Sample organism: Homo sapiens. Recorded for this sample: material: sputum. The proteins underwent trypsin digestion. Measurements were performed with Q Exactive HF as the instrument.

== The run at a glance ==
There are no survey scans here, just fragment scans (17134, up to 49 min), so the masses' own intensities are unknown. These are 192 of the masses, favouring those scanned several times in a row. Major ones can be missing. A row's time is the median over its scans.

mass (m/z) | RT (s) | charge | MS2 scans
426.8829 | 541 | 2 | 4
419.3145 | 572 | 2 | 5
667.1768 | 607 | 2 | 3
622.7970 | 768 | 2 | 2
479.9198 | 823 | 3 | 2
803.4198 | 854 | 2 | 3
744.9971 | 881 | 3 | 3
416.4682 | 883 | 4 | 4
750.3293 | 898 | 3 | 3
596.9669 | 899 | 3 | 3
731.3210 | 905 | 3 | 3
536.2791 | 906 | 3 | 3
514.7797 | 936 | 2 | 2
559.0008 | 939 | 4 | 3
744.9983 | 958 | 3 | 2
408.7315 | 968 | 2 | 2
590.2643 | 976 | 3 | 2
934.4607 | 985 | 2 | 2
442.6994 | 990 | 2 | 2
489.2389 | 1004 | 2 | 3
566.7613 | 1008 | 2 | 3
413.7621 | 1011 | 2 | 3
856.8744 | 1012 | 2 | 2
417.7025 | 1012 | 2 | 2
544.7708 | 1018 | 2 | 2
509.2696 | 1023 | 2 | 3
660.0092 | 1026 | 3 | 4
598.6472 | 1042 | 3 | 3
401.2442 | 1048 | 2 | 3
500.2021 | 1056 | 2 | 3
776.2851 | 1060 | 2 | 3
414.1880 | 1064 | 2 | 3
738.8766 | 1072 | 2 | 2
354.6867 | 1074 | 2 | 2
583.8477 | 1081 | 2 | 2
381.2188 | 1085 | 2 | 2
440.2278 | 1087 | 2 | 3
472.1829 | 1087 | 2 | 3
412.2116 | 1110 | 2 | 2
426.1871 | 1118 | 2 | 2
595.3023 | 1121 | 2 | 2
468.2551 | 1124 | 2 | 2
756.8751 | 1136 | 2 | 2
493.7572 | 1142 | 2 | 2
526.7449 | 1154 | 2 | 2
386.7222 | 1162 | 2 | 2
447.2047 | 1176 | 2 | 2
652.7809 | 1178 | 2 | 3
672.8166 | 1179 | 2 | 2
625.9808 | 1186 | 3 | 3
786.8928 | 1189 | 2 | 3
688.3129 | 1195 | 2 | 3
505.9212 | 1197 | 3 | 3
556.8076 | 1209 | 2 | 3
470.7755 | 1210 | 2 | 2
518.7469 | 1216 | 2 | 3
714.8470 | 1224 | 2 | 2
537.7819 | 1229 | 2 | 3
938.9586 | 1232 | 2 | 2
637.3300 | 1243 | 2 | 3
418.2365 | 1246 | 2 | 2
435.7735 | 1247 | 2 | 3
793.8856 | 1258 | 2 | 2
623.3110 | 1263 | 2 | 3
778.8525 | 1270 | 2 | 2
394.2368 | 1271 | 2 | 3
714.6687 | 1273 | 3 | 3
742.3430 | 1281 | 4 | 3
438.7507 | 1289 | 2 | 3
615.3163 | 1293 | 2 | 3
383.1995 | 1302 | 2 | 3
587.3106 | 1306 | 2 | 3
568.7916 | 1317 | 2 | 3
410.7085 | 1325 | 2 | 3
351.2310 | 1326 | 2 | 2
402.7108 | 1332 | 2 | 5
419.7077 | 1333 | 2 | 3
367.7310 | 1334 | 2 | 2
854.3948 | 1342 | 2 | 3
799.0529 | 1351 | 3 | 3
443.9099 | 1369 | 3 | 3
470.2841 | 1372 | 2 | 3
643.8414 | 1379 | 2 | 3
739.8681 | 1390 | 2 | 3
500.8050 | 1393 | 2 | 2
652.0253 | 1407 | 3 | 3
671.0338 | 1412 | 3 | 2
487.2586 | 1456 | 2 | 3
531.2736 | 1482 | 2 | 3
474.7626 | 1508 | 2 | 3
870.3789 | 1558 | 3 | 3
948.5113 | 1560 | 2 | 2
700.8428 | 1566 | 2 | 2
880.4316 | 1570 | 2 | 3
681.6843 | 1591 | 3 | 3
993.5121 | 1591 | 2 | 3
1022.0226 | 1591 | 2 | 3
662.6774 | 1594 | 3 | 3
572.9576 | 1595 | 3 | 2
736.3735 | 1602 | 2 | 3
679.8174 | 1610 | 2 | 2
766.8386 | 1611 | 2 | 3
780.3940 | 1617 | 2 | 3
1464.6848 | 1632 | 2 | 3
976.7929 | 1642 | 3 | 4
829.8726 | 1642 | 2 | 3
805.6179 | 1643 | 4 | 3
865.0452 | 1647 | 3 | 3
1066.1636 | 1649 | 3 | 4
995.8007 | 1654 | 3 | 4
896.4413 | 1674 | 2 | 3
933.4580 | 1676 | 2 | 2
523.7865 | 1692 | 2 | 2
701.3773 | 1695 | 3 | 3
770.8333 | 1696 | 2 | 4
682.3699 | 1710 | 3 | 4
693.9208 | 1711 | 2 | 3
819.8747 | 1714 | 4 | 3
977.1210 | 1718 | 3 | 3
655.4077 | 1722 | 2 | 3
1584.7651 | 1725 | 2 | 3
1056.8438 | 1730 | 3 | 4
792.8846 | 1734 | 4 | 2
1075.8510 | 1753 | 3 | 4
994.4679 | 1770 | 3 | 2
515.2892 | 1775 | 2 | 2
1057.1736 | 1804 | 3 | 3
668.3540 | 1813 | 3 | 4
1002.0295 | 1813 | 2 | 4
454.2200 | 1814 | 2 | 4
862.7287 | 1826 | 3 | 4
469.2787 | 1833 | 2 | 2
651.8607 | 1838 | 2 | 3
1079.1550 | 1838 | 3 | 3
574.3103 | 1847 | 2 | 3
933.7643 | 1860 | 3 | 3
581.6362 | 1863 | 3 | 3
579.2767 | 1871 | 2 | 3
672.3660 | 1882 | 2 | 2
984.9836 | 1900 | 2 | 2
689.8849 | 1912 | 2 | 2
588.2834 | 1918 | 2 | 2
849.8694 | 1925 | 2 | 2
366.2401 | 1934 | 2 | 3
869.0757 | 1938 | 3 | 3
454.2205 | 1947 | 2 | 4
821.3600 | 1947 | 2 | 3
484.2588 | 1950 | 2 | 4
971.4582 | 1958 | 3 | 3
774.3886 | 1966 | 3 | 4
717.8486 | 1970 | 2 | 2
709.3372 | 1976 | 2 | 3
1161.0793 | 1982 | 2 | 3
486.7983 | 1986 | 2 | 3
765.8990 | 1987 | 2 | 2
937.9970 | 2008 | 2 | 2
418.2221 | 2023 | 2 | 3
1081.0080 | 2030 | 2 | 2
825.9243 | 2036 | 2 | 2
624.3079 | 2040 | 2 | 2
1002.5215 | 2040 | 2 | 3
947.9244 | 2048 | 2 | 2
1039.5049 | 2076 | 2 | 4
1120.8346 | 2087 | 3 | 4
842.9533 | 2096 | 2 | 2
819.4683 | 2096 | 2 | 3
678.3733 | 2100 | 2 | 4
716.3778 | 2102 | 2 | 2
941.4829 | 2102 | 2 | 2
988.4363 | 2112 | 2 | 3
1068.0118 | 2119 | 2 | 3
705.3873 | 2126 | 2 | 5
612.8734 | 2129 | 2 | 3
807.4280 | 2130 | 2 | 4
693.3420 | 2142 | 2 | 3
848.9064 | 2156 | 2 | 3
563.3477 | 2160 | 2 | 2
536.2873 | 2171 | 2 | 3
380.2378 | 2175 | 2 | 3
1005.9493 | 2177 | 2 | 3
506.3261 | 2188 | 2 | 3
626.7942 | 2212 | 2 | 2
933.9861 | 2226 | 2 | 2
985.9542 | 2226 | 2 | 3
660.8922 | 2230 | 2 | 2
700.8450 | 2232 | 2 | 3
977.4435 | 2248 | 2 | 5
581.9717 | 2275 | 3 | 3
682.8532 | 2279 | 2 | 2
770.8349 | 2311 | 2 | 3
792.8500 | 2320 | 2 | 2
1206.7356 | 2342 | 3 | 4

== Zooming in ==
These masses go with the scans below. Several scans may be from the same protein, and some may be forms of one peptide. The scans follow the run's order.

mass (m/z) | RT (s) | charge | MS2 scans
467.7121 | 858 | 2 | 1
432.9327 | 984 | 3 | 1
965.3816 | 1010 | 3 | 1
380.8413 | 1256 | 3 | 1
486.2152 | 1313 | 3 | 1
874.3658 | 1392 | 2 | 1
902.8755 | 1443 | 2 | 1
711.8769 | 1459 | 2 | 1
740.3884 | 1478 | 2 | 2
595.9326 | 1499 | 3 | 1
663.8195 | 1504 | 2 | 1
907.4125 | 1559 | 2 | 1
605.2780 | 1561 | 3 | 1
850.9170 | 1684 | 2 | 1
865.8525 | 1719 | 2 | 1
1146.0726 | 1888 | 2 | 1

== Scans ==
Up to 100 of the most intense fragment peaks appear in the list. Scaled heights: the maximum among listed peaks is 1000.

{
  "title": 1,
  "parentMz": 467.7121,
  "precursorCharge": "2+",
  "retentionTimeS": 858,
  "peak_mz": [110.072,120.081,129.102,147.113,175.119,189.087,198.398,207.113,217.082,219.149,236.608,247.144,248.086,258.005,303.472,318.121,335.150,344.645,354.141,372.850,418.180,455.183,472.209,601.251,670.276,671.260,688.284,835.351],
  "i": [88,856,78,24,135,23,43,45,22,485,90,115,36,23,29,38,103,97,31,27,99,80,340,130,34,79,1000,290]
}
Candidate sequences:
- VFSEHC(cam)R (high)
From: Mucin-5B (MUC5B, Q9HC84)
Peak labels: 175.12 y1; 335.15 y2; 472.21 y3; 601.25 y4; 688.28 y5; 344.65 y5++; 835.35 y6; 418.18 y6++; 247.14 b2; 318.12 y2-NH3; 455.18 y3-NH3; 670.28 y5-H2O; 671.26 y5-NH3; 219.15 a2; 189.09 SE-CO internal; 217.08 SE internal; 354.14 SEH internal; 110.07 immonium H; 120.08 immonium F

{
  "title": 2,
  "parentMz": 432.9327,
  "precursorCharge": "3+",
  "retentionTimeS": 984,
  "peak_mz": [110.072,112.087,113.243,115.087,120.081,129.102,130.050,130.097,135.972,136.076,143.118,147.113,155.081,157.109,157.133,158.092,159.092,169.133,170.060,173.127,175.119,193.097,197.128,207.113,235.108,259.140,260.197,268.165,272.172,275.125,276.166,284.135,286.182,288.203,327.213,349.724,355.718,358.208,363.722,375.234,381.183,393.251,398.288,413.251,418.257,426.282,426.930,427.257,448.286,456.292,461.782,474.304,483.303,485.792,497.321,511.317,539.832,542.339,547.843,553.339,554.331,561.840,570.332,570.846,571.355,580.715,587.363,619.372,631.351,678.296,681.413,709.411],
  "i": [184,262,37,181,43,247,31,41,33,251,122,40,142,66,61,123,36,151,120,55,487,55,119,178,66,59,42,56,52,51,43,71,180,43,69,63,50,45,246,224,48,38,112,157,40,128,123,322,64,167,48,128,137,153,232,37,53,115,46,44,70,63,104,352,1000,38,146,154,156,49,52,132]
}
Candidate sequences:
- RGLVGSRPVVTR (high)
From: Mucin-5B (MUC5B, Q9HC84)
Peak labels: 175.12 y1; 276.17 y2; 375.23 y3; 474.30 y4; 571.36 y5; 286.18 y5++; 485.79 y9++; 542.34 y10++; 570.85 y11++; 327.21 b3; 426.28 b4; 483.30 b5; 570.33 b6; 363.72 b7++; 461.78 b9++; 511.32 b10++; 561.84 b11++; 157.11 y1-H2O; 158.09 y1-NH3; 259.14 y2-NH3; 358.21 y3-NH3; 456.29 y4-H2O; 554.33 y5-NH3; 355.72 y6-NH3++; 709.41 b7-NH3; 398.29 a4; 426.93 parent-H2O+++; 427.26 parent-NH3+++; 169.13 PV-CO internal; 197.13 PV internal; 112.09 immonium R-NH3

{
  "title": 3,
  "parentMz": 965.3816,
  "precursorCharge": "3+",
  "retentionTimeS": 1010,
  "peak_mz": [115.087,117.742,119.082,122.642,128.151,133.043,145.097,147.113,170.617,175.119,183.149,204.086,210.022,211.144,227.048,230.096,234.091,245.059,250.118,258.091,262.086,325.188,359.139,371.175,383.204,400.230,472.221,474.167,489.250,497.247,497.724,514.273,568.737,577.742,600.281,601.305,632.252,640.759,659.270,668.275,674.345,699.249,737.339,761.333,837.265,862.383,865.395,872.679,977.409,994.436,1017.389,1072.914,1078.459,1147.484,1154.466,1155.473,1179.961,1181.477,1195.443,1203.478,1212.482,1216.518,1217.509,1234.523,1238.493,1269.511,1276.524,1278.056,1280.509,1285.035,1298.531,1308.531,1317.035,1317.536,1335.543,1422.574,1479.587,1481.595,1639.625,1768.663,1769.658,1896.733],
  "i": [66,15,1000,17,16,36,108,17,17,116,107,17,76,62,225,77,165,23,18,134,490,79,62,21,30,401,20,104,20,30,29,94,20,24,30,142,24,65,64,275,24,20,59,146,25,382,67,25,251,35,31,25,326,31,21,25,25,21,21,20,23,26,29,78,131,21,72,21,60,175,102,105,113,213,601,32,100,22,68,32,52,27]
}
Candidate sequences:
- TC(cam)PLNM(ox)QHQEC(cam)GSPC(cam)TDTC(cam)SNPQR (high)
From: Mucin-5B (MUC5B, Q9HC84)
Peak labels: 175.12 y1; 400.23 y3; 514.27 y4; 601.31 y5; 761.33 y6; 862.38 y7; 977.41 y8; 1078.46 y9; 1238.49 y10; 1335.54 y11; 668.28 y11++; 1422.57 y12; 1479.59 y13; 1639.63 y14; 1768.66 y15; 1896.73 y16; 1017.39 y17++; 1317.04 y22++; 262.09 b2; 359.14 b3; 472.22 b4; 383.20 y3-NH3; 497.25 y4-NH3; 1317.54 y11-H2O; 659.27 y11-H2O++; 1072.91 y18-NH3++; 1285.04 y22-CH4SO++; 1308.53 y22-NH3++; 234.09 a2; 183.15 PL-CO internal; 211.14 PL internal; 230.10 C(cam)P-CO internal; 258.09 C(cam)P internal; 325.19 PLN internal; 371.18 C(cam)PL internal; 474.17 PC(cam)TD internal; 600.28 PLNM(ox)Q internal; 737.34 PLNM(ox)QH internal; 133.04 immonium C(cam); 1769.66 y15 M+1

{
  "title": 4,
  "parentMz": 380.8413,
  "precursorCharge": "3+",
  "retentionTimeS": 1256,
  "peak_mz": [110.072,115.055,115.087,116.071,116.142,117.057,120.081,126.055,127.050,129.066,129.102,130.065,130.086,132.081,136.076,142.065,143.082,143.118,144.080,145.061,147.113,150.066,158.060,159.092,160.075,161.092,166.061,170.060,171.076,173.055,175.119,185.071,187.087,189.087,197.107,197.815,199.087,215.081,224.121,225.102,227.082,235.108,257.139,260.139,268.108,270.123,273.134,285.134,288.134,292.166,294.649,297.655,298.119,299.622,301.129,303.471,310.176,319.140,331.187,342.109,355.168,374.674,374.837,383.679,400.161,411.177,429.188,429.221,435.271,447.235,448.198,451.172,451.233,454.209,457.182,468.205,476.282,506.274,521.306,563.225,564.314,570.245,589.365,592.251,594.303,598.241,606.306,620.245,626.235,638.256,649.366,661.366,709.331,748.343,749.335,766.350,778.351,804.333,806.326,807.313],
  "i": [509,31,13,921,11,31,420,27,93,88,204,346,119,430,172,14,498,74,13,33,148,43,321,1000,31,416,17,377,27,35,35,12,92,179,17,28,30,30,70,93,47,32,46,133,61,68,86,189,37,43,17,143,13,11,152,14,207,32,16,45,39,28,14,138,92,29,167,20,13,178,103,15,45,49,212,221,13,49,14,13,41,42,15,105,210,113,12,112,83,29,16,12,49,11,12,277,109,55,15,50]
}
Candidate sequences:
- STWGDFHYK (high)
From: Mucin-5B (MUC5B, Q9HC84)
Peak labels: 147.11 y1; 310.18 y2; 447.24 y3; 224.12 y3++; 594.30 y4; 297.66 y4++; 709.33 y5; 355.17 y5++; 766.35 y6; 383.68 y6++; 189.09 b2; 129.10 y1-H2O; 130.09 y1-NH3; 292.17 y2-H2O; 429.22 y3-H2O; 748.34 y6-H2O; 374.67 y6-H2O++; 468.21 y7-NH3++; 171.08 b2-H2O; 161.09 a2; 374.84 parent-H2O+++; 145.06 GD-CO internal; 173.06 GD internal; 257.14 FH-CO internal; 260.14 TW-CO internal; 270.12 TW-H2O internal; 273.13 HY-CO internal; 285.13 FH internal; 288.13 TW internal; 301.13 HY internal; 400.16 DFH internal; 448.20 FHY internal; 457.18 GDFH internal; 563.23 DFHY internal; 110.07 immonium H; 120.08 immonium F; 136.08 immonium Y; 159.09 immonium W

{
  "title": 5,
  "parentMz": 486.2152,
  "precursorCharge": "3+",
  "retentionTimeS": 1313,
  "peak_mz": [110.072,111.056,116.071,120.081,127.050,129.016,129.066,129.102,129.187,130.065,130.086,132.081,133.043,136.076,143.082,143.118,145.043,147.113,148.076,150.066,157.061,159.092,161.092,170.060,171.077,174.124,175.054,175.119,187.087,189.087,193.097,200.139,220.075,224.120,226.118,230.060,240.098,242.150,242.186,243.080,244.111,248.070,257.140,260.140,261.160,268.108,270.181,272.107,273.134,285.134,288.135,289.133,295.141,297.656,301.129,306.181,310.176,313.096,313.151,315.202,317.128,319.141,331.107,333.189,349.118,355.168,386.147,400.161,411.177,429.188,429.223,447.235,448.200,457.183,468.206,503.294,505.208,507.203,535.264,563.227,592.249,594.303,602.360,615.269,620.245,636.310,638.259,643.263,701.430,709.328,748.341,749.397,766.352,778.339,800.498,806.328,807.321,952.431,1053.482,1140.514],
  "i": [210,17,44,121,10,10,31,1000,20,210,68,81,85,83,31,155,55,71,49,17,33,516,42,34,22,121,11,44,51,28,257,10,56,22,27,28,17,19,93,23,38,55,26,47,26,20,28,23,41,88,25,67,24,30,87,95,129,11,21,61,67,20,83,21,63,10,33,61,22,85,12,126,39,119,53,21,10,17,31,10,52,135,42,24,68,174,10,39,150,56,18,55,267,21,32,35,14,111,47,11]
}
Compared with scan 4, the neutral mass is about 316.12 Da heavier. Recurring here: that scan's y2, y3, y3++, y4, y4++, y5, y5++ and y6. Shifted by that mass: that scan's b2 to 505.21 (b4 here).
Candidate sequences:
- (cam)-VC(cam)STWGDFHYK (fairly high)
From: Mucin-5B (MUC5B, Q9HC84)
Peak labels: 147.11 y1; 310.18 y2; 447.24 y3; 224.12 y3++; 594.30 y4; 297.66 y4++; 709.33 y5; 355.17 y5++; 766.35 y6; 952.43 y7; 1053.48 y8; 1140.51 y9; 317.13 b2; 505.21 b4; 130.09 y1-NH3; 429.22 y3-H2O; 748.34 y6-H2O; 468.21 y7-NH3++; 386.15 b3-H2O; 129.10 a1; 289.13 a2; 161.09 ST-CO internal; 171.08 ST-H2O internal; 189.09 ST internal; 220.08 C(cam)S-CO internal; 230.06 C(cam)S-H2O internal; 248.07 C(cam)S internal; 257.14 FH-CO internal; 260.14 TW-CO internal; 273.13 HY-CO internal; 285.13 FH internal; 288.14 TW internal; 301.13 HY internal; 331.11 C(cam)ST-H2O internal; 349.12 C(cam)ST internal; 400.16 DFH internal; 448.20 FHY internal; 457.18 GDFH internal; 563.23 DFHY internal; 110.07 immonium H; 120.08 immonium F; 133.04 immonium C(cam); 136.08 immonium Y; 159.09 immonium W

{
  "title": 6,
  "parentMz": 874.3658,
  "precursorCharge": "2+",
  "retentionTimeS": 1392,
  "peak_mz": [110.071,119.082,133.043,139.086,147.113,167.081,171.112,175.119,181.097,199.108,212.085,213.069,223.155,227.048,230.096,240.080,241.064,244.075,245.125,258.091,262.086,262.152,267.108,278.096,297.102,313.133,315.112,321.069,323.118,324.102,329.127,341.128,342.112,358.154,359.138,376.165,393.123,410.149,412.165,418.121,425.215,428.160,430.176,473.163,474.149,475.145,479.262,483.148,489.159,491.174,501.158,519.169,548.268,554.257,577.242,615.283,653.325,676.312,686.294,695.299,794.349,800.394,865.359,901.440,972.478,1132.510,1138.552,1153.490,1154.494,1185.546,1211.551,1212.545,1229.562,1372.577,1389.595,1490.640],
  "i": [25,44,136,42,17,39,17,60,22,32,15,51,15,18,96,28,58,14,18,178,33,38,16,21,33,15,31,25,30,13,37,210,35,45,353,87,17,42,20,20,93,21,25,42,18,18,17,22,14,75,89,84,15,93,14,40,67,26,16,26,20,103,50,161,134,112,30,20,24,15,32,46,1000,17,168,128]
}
Candidate sequences:
- C(cam)PTC(cam)PC(cam)ATFVEYSR (high)
From: Mucin-5B (MUC5B, Q9HC84)
Peak labels: 175.12 y1; 262.15 y2; 425.22 y3; 554.26 y4; 653.33 y5; 800.39 y6; 901.44 y7; 972.48 y8; 1132.51 y9; 1229.56 y10; 615.28 y10++; 1389.60 y11; 695.30 y11++; 1490.64 y12; 794.35 y13++; 258.09 b2; 359.14 b3; 519.17 b4; 245.13 y2-NH3; 1211.55 y10-H2O; 1212.55 y10-NH3; 1372.58 y11-NH3; 686.29 y11-H2O++; 240.08 b2-H2O; 341.13 b3-H2O; 501.16 b4-H2O; 133.04 a1; 230.10 a2; 491.17 a4; 865.36 parent-H2O++; 171.11 PT-CO internal; 181.10 PT-H2O internal; 199.11 PT internal; 244.08 TC(cam)-H2O internal; 262.09 TC(cam) internal; 329.13 PC(cam)A internal; 418.12 C(cam)PC(cam) internal; 430.18 PC(cam)AT internal; 489.16 C(cam)PC(cam)A internal; 577.24 PC(cam)ATF internal; 676.31 PC(cam)ATFV internal

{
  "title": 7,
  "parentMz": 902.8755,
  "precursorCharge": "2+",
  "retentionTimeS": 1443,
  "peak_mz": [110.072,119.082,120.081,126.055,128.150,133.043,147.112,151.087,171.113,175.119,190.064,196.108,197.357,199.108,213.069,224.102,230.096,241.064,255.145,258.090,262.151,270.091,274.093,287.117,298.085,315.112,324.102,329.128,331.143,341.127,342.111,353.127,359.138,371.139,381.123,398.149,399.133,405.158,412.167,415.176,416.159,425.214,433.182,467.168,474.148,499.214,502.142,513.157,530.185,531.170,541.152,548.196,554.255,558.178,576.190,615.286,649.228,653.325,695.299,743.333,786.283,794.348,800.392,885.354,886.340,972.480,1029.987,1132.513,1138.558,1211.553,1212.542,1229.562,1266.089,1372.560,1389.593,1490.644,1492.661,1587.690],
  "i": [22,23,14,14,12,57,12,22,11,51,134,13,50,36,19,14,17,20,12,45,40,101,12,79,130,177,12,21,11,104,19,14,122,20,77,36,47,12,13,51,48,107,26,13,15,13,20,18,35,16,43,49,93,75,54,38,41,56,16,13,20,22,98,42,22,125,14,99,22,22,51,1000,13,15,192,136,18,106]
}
Relative to scan 6, the neutral mass is about 57.02 Da heavier. Recurring here: scan 6's y8, y9, y10, y10++, y11, y11++, y12 and y13++. Moved by the same mass: that scan's b2 to 315.11, b3 to 416.16, b4 to 576.19.
Candidate sequences:
- (cam)-C(cam)PTC(cam)PC(cam)ATFVEYSR (fairly high)
From: Mucin-5B (MUC5B, Q9HC84)
Peak labels: 175.12 y1; 262.15 y2; 425.21 y3; 554.26 y4; 653.33 y5; 800.39 y6; 972.48 y8; 1132.51 y9; 1229.56 y10; 615.29 y10++; 1389.59 y11; 695.30 y11++; 1490.64 y12; 1587.69 y13; 794.35 y13++; 315.11 b2; 416.16 b3; 576.19 b4; 1211.55 y10-H2O; 1212.54 y10-NH3; 1372.56 y11-NH3; 398.15 b3-H2O; 558.18 b4-H2O; 190.06 a1; 287.12 a2; 548.20 a4; 171.11 PT-CO internal; 199.11 PT internal; 230.10 C(cam)P-CO internal; 258.09 C(cam)P internal; 329.13 PC(cam)A internal; 341.13 PTC(cam)-H2O internal; 359.14 PTC(cam) internal; 120.08 immonium F; 133.04 immonium C(cam)

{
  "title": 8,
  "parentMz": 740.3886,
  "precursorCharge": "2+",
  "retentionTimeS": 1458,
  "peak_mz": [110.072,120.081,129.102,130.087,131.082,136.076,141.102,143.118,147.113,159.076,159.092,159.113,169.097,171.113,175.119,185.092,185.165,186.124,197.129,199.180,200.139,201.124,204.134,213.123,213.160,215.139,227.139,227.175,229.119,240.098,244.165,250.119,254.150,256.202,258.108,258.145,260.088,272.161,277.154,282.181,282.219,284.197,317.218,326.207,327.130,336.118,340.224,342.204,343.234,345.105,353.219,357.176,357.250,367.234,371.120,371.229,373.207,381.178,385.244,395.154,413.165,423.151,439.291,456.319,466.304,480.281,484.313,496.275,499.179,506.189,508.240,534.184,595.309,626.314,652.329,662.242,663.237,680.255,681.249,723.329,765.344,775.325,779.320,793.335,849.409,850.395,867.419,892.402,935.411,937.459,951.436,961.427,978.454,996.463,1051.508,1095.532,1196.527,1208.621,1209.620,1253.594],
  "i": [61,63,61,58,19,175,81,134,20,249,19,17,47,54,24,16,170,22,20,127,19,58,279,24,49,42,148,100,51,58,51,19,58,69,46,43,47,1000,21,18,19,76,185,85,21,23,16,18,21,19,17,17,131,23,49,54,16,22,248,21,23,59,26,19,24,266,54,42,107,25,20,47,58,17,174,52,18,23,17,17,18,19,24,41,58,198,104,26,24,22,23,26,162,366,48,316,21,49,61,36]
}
Candidate sequences: none found

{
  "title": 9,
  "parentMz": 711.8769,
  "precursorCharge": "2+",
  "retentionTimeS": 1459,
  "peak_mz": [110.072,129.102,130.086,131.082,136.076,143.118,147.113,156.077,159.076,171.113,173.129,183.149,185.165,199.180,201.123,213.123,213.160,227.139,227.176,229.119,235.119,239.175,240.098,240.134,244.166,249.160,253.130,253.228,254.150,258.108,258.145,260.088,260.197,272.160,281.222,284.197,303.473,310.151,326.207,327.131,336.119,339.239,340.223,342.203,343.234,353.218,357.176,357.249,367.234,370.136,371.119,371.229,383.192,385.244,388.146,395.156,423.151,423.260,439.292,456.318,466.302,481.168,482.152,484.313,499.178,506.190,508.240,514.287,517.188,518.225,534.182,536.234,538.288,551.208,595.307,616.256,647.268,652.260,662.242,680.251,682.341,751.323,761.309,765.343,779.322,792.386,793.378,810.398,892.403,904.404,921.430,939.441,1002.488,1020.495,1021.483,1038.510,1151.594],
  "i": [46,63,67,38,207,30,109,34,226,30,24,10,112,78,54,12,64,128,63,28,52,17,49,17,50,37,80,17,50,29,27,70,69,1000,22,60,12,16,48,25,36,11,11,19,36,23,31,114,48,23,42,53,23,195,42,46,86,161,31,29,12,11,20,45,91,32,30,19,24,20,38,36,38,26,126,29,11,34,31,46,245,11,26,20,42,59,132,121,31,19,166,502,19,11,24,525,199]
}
Candidate sequences:
- TGLLVEQSGDYIK (high)
From: Mucin-5B (MUC5B, Q9HC84)
Peak labels: 147.11 y1; 260.20 y2; 423.26 y3; 538.29 y4; 595.31 y5; 682.34 y6; 810.40 y7; 939.44 y8; 1038.51 y9; 1151.59 y10; 159.08 b2; 272.16 b3; 385.24 b4; 484.31 b5; 129.10 y1-H2O; 130.09 y1-NH3; 792.39 y7-H2O; 793.38 y7-NH3; 921.43 y8-H2O; 1020.50 y9-H2O; 1021.48 y9-NH3; 254.15 b3-H2O; 367.23 b4-H2O; 466.30 b5-H2O; 131.08 a2; 244.17 a3; 357.25 a4; 456.32 a5; 143.12 GL-CO internal; 171.11 GL internal; 185.17 LV-CO internal; 199.18 LL-CO internal; 201.12 VE-CO internal; 213.16 LV internal; 227.18 LL internal; 229.12 VE internal; 240.10 EQ-H2O internal; 258.11 EQ internal; 260.09 SGD internal; 284.20 GLL internal; 336.12 GDY internal; 342.20 LVE internal; 357.18 VEQ internal; 388.15 QSGD internal; 423.15 SGDY internal; 136.08 immonium Y

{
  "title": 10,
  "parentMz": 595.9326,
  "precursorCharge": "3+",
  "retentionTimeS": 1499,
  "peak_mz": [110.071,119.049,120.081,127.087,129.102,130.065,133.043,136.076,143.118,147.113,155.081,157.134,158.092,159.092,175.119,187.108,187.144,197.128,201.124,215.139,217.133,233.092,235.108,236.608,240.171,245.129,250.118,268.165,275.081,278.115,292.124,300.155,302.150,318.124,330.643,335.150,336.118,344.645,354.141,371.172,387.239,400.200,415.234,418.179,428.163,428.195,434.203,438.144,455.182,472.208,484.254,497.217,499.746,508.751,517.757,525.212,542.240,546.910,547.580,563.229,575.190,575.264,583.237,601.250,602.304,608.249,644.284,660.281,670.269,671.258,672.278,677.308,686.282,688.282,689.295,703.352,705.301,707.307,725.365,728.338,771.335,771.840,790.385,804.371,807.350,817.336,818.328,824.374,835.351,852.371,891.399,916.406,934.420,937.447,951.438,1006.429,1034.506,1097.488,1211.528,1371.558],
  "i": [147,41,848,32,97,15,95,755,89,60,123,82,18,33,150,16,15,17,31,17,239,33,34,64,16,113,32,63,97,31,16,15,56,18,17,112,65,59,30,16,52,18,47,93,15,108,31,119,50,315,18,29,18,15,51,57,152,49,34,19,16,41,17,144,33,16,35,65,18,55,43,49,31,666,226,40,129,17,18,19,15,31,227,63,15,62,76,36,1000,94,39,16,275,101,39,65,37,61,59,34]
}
Against scan 1, this peptide measures about 851.37 Da heavier. Shared peaks include that scan's y1, y2, y3, y4, y5, y5++, y6 and y6++.
Candidate sequences:
- FPGLC(cam)NYVFSEHC(cam)R (high)
From: Mucin-5B (MUC5B, Q9HC84)
Peak labels: 175.12 y1; 335.15 y2; 472.21 y3; 236.61 y3++; 601.25 y4; 688.28 y5; 344.65 y5++; 835.35 y6; 418.18 y6++; 934.42 y7; 1097.49 y8; 1211.53 y9; 1371.56 y10; 686.28 y10++; 771.34 y12++; 546.91 y13+++; 245.13 b2; 302.15 b3; 415.23 b4; 575.26 b5; 852.37 b7; 951.44 b8; 158.09 y1-NH3; 318.12 y2-NH3; 455.18 y3-NH3; 583.24 y4-H2O; 292.12 y4-H2O++; 670.27 y5-H2O; 671.26 y5-NH3; 817.34 y6-H2O; 818.33 y6-NH3; 916.41 y7-H2O; 672.28 b6-NH3; 217.13 a2; 387.24 a4; 824.37 a7; 127.09 PG-CO internal; 155.08 PG internal; 235.11 FS internal; 250.12 NY-CO internal; 268.17 PGL internal; 275.08 C(cam)N internal; 278.12 NY internal; 354.14 SEH internal; 428.20 PGLC(cam) internal; 438.14 C(cam)NY internal; 542.24 PGLC(cam)N internal; 705.30 PGLC(cam)NY internal; 110.07 immonium H; 120.08 immonium F; 133.04 immonium C(cam); 136.08 immonium Y

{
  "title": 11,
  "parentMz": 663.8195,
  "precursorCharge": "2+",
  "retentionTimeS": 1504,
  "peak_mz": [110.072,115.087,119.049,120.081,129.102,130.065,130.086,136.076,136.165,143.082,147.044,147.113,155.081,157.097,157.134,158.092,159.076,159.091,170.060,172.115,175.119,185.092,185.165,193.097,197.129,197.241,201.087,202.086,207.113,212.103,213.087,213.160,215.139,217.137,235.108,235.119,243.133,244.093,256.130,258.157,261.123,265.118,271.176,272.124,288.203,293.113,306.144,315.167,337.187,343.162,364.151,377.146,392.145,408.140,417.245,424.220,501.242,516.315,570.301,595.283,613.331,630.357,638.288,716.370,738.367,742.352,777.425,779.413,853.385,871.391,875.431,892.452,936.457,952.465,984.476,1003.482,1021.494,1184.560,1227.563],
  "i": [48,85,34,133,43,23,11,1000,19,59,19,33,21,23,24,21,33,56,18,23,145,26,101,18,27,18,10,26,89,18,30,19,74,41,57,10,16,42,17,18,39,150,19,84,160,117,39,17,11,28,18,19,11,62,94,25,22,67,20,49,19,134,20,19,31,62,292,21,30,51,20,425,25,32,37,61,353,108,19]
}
Candidate sequences:
- AAYEDFNVQ(deam)LR (high)
From: Mucin-5B (MUC5B, Q9HC84)
Peak labels: 175.12 y1; 288.20 y2; 417.25 y3; 516.32 y4; 630.36 y5; 777.43 y6; 892.45 y7; 1021.49 y8; 1184.56 y9; 143.08 b2; 306.14 b3; 158.09 y1-NH3; 271.18 y2-NH3; 613.33 y5-NH3; 875.43 y7-NH3; 1003.48 y8-H2O; 115.09 a2; 207.11 AY-CO internal; 215.14 Q(deam)L-CO internal; 235.11 AY internal; 243.13 Q(deam)L internal; 265.12 YE-CO internal; 293.11 YE internal; 343.16 NVQ(deam) internal; 364.15 AYE internal; 377.15 DFN internal; 392.15 EDF internal; 408.14 YED internal; 120.08 immonium F; 136.08 immonium Y

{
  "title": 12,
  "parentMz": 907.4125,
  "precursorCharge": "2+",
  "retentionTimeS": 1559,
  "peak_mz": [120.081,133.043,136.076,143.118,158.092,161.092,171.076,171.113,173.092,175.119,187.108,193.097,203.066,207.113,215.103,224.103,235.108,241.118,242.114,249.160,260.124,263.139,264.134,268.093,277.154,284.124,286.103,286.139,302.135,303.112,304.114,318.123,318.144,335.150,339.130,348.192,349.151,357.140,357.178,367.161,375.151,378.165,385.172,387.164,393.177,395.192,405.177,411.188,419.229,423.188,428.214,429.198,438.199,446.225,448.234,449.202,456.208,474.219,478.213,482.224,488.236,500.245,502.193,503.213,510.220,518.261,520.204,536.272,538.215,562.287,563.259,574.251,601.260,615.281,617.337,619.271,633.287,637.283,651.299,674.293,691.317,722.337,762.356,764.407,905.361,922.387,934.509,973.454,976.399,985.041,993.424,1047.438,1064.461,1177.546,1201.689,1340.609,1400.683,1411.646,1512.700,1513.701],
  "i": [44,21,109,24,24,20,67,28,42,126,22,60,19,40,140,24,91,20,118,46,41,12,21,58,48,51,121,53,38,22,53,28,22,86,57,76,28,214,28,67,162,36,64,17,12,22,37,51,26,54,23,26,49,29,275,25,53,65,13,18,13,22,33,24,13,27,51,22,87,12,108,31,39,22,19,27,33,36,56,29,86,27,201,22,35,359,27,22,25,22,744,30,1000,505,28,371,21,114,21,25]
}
Candidate sequences:
- VDSTAYLAAC(cam)AQDLC(cam)R (high)
From: Mucin-5B (MUC5B, Q9HC84)
Peak labels: 175.12 y1; 335.15 y2; 448.23 y3; 563.26 y4; 691.32 y5; 762.36 y6; 922.39 y7; 993.42 y8; 1064.46 y9; 1177.55 y10; 1340.61 y11; 1411.65 y12; 1512.70 y13; 215.10 b2; 302.14 b3; 474.22 b5; 637.28 b6; 158.09 y1-NH3; 318.12 y2-NH3; 674.29 y5-NH3; 905.36 y7-NH3; 976.40 y8-NH3; 1047.44 y9-NH3; 284.12 b3-H2O; 385.17 b4-H2O; 456.21 b5-H2O; 619.27 b6-H2O; 187.11 a2; 446.23 a5; 173.09 TA internal; 203.07 DS internal; 207.11 AY-CO internal; 235.11 AY internal; 242.11 STA-H2O internal; 249.16 YL-CO internal; 260.12 STA internal; 277.15 YL internal; 286.10 DST-H2O internal; 303.11 AAC(cam) internal; 304.11 DST internal; 348.19 AYL internal; 357.18 QDL internal; 375.15 DSTA internal; 419.23 AYLA internal; 423.19 STAY internal; 428.21 AQDL internal; 133.04 immonium C(cam); 136.08 immonium Y; 1513.70 y13 M+1

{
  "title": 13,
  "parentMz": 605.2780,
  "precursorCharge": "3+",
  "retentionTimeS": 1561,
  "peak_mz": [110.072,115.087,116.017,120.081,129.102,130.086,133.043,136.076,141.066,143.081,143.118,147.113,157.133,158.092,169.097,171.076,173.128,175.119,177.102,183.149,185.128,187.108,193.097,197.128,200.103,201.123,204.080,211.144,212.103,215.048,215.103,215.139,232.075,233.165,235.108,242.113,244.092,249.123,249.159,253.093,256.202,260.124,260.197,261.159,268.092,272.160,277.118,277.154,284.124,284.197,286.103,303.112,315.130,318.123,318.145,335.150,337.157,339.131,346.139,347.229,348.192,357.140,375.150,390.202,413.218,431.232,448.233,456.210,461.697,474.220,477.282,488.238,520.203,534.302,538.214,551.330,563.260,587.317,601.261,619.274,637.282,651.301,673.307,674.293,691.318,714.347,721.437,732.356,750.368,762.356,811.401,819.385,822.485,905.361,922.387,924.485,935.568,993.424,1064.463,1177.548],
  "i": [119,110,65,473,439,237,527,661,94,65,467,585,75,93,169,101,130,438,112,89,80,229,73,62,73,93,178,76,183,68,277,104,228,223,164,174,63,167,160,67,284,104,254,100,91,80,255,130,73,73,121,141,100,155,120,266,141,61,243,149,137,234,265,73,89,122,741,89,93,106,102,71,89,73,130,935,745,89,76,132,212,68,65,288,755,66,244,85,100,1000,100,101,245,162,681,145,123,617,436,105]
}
The same neutral mass as scan 12, in a different charge state and at about the same time. Recurring here: that scan's y3, y4, y5, y6, y7, y8, y9 and y10.
Candidate sequences:
- VDSTAYLAAC(cam)AQDLC(cam)R (high)
From: Mucin-5B (MUC5B, Q9HC84)
Peak labels: 175.12 y1; 335.15 y2; 448.23 y3; 563.26 y4; 691.32 y5; 762.36 y6; 922.39 y7; 461.70 y7++; 993.42 y8; 1064.46 y9; 1177.55 y10; 215.10 b2; 474.22 b5; 637.28 b6; 750.37 b7; 158.09 y1-NH3; 318.12 y2-NH3; 673.31 y5-H2O; 674.29 y5-NH3; 337.16 y5-H2O++; 905.36 y7-NH3; 284.12 b3-H2O; 456.21 b5-H2O; 619.27 b6-H2O; 732.36 b7-H2O; 187.11 a2; 115.09 AA-CO internal; 143.08 AA internal; 157.13 LA-CO internal; 185.13 LA internal; 200.10 AQ internal; 204.08 AC(cam)-CO internal; 232.08 AC(cam) internal; 235.11 AY internal; 242.11 STA-H2O internal; 244.09 QD internal; 249.16 YL-CO internal; 260.12 STA internal; 277.15 YL internal; 303.11 AAC(cam) internal; 315.13 AQD internal; 348.19 AYL internal; 375.15 DSTA internal; 133.04 immonium C(cam); 136.08 immonium Y

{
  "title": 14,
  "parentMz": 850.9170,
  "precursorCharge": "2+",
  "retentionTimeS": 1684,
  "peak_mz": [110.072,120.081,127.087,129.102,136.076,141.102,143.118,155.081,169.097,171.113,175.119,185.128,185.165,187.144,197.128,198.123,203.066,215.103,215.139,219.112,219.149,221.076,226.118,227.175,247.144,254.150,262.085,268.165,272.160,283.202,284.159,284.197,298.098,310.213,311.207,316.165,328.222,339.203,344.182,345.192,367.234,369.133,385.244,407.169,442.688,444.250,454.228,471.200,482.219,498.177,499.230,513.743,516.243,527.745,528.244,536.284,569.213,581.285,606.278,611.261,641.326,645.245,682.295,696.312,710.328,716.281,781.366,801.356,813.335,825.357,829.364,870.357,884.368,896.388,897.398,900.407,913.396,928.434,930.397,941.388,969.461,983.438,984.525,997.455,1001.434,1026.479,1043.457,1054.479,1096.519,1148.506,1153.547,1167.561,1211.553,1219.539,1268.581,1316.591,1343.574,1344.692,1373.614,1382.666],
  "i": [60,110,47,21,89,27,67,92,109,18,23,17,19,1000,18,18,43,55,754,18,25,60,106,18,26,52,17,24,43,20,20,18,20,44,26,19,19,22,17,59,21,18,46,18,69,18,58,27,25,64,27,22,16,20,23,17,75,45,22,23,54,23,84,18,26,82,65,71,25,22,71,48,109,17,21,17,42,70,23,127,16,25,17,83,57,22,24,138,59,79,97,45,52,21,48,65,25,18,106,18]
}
Candidate sequences:
- TLLGPAFAEC(cam)HALVDS (high)
From: Mucin-5B (MUC5B, Q9HC84)
Peak labels: 221.08 y2; 641.33 y6; 801.36 y7; 930.40 y8; 1001.43 y9; 1148.51 y10; 1219.54 y11; 1316.59 y12; 1373.61 y13; 215.14 b2; 328.22 b3; 385.24 b4; 203.07 y2-H2O; 197.13 b2-H2O; 310.21 b3-H2O; 367.23 b4-H2O; 187.14 a2; 127.09 GP-CO internal; 141.10 PA-CO internal; 143.12 LG-CO internal; 155.08 GP internal; 169.10 PA internal; 171.11 LG internal; 185.13 AL internal; 215.10 VD internal; 219.11 AF internal; 226.12 GPA internal; 227.18 LL internal; 268.17 LGP internal; 284.20 LLG internal; 298.10 C(cam)H internal; 316.17 PAF internal; 339.20 LGPA internal; 369.13 C(cam)HA internal; 482.22 C(cam)HAL internal; 498.18 AEC(cam)H internal; 516.24 PAFAE internal; 110.07 immonium H; 120.08 immonium F

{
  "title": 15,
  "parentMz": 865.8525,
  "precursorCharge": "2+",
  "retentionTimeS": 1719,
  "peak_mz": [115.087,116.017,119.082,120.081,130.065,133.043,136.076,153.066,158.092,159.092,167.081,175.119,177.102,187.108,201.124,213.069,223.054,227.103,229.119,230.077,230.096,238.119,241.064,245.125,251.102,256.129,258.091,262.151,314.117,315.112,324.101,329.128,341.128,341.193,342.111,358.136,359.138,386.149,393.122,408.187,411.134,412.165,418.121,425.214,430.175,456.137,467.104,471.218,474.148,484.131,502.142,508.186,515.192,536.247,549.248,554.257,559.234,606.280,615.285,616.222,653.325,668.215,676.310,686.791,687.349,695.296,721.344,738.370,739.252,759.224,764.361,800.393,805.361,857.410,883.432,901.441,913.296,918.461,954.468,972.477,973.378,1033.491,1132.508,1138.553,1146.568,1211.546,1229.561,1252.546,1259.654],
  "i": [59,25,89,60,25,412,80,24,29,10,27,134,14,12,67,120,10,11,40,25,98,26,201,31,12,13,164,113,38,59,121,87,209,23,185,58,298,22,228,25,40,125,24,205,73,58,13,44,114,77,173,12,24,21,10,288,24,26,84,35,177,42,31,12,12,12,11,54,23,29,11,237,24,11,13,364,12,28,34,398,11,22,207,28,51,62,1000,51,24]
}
Relative to scan 6, this peptide measures about 17.03 Da lighter. Shared peaks include that scan's y5, y6, y7, y8, y9, y10, y10++ and y11++. Moved by the same mass: scan 6's b2 to 241.06, b3 to 342.11, b4 to 502.14.
Candidate sequences:
- C(pyrocam)PTC(cam)PC(cam)ATFVEYSR (medium)
From: Mucin-5B (MUC5B, Q9HC84), if the peptide is right
Peak labels: 175.12 y1; 262.15 y2; 425.21 y3; 554.26 y4; 653.33 y5; 800.39 y6; 901.44 y7; 972.48 y8; 1132.51 y9; 1229.56 y10; 615.29 y10++; 695.30 y11++; 241.06 b2; 342.11 b3; 502.14 b4; 759.22 b6; 158.09 y1-NH3; 245.13 y2-NH3; 408.19 y3-NH3; 536.25 y4-H2O; 883.43 y7-H2O; 954.47 y8-H2O; 1211.55 y10-H2O; 606.28 y10-H2O++; 686.79 y11-NH3++; 223.05 b2-H2O; 324.10 b3-H2O; 484.13 b4-H2O; 913.30 b8-H2O; 116.02 a1; 213.07 a2; 314.12 a3; 474.15 a4; 201.12 VE-CO internal; 229.12 VE internal; 230.10 C(cam)P-CO internal; 251.10 YS internal; 258.09 C(cam)P internal; 329.13 PC(cam)A internal; 341.13 PTC(cam)-H2O internal; 359.14 PTC(cam) internal; 418.12 C(cam)PC(cam) internal; 430.18 PC(cam)AT internal; 616.22 PTC(cam)PC(cam) internal; 676.31 PC(cam)ATFV internal; 120.08 immonium F; 133.04 immonium C(cam); 136.08 immonium Y

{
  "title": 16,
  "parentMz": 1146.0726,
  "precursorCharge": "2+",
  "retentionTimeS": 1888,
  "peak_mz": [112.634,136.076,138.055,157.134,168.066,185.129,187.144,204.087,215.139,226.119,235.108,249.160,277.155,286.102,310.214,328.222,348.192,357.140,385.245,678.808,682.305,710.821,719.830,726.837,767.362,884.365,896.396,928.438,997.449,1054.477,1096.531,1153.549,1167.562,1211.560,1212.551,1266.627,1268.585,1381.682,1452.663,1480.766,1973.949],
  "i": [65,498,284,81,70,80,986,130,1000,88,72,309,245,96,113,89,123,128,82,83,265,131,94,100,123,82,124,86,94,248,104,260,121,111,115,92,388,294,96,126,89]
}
Relative to scan 14, the neutral mass is about 590.31 Da heavier. Recurring here: scan 14's b2, b3 and b4.
Candidate sequences:
- TLLGPAFAEC(cam)HALVDSTAYLAA (medium)
From: Mucin-5B (MUC5B, Q9HC84), if the peptide is right
Peak labels: 215.14 b2; 328.22 b3; 385.25 b4; 1268.59 b12; 1381.68 b13; 1480.77 b14; 310.21 b3-H2O; 187.14 a2; 157.13 AL-CO internal; 185.13 AL internal; 226.12 GPA internal; 235.11 AY internal; 249.16 YL-CO internal; 277.16 YL internal; 348.19 AYL internal; 136.08 immonium Y

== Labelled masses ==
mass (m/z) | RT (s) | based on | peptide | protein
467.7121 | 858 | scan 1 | VFSEHC(cam)R | MUC5B
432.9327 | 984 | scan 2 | RGLVGSRPVVTR | MUC5B
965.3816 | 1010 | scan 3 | TC(cam)PLNM(ox)QHQEC(cam)GSPC(cam)TDTC(cam)SNPQR | MUC5B
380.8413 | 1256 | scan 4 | STWGDFHYK | MUC5B
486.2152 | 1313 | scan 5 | (cam)-VC(cam)STWGDFHYK | MUC5B
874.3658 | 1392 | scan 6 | C(cam)PTC(cam)PC(cam)ATFVEYSR | MUC5B
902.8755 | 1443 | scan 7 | (cam)-C(cam)PTC(cam)PC(cam)ATFVEYSR | MUC5B
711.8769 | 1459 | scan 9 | TGLLVEQSGDYIK | MUC5B
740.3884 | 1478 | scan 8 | unknown | -
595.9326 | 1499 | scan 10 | FPGLC(cam)NYVFSEHC(cam)R | MUC5B
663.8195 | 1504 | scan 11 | AAYEDFNVQ(deam)LR | MUC5B
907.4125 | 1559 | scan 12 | VDSTAYLAAC(cam)AQDLC(cam)R | MUC5B
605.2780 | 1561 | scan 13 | VDSTAYLAAC(cam)AQDLC(cam)R | MUC5B
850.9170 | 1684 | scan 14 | TLLGPAFAEC(cam)HALVDS | MUC5B
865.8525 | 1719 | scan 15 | C(pyrocam)PTC(cam)PC(cam)ATFVEYSR (uncertain) | MUC5B, if the peptide is right
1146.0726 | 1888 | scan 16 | TLLGPAFAEC(cam)HALVDSTAYLAA (uncertain) | MUC5B, if the peptide is right

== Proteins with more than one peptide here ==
- Scans 1, 2, 3, 4, 5, 6, 7, 9, 10, 11, 12, 13 and 14: 11 peptides of Mucin-5B (MUC5B, Q9HC84). These scans cover residues 76-86, 95-131, 162-174, 265-307 and 328-351 of its 5762 residues. Scans 15 and 16 may belong here too.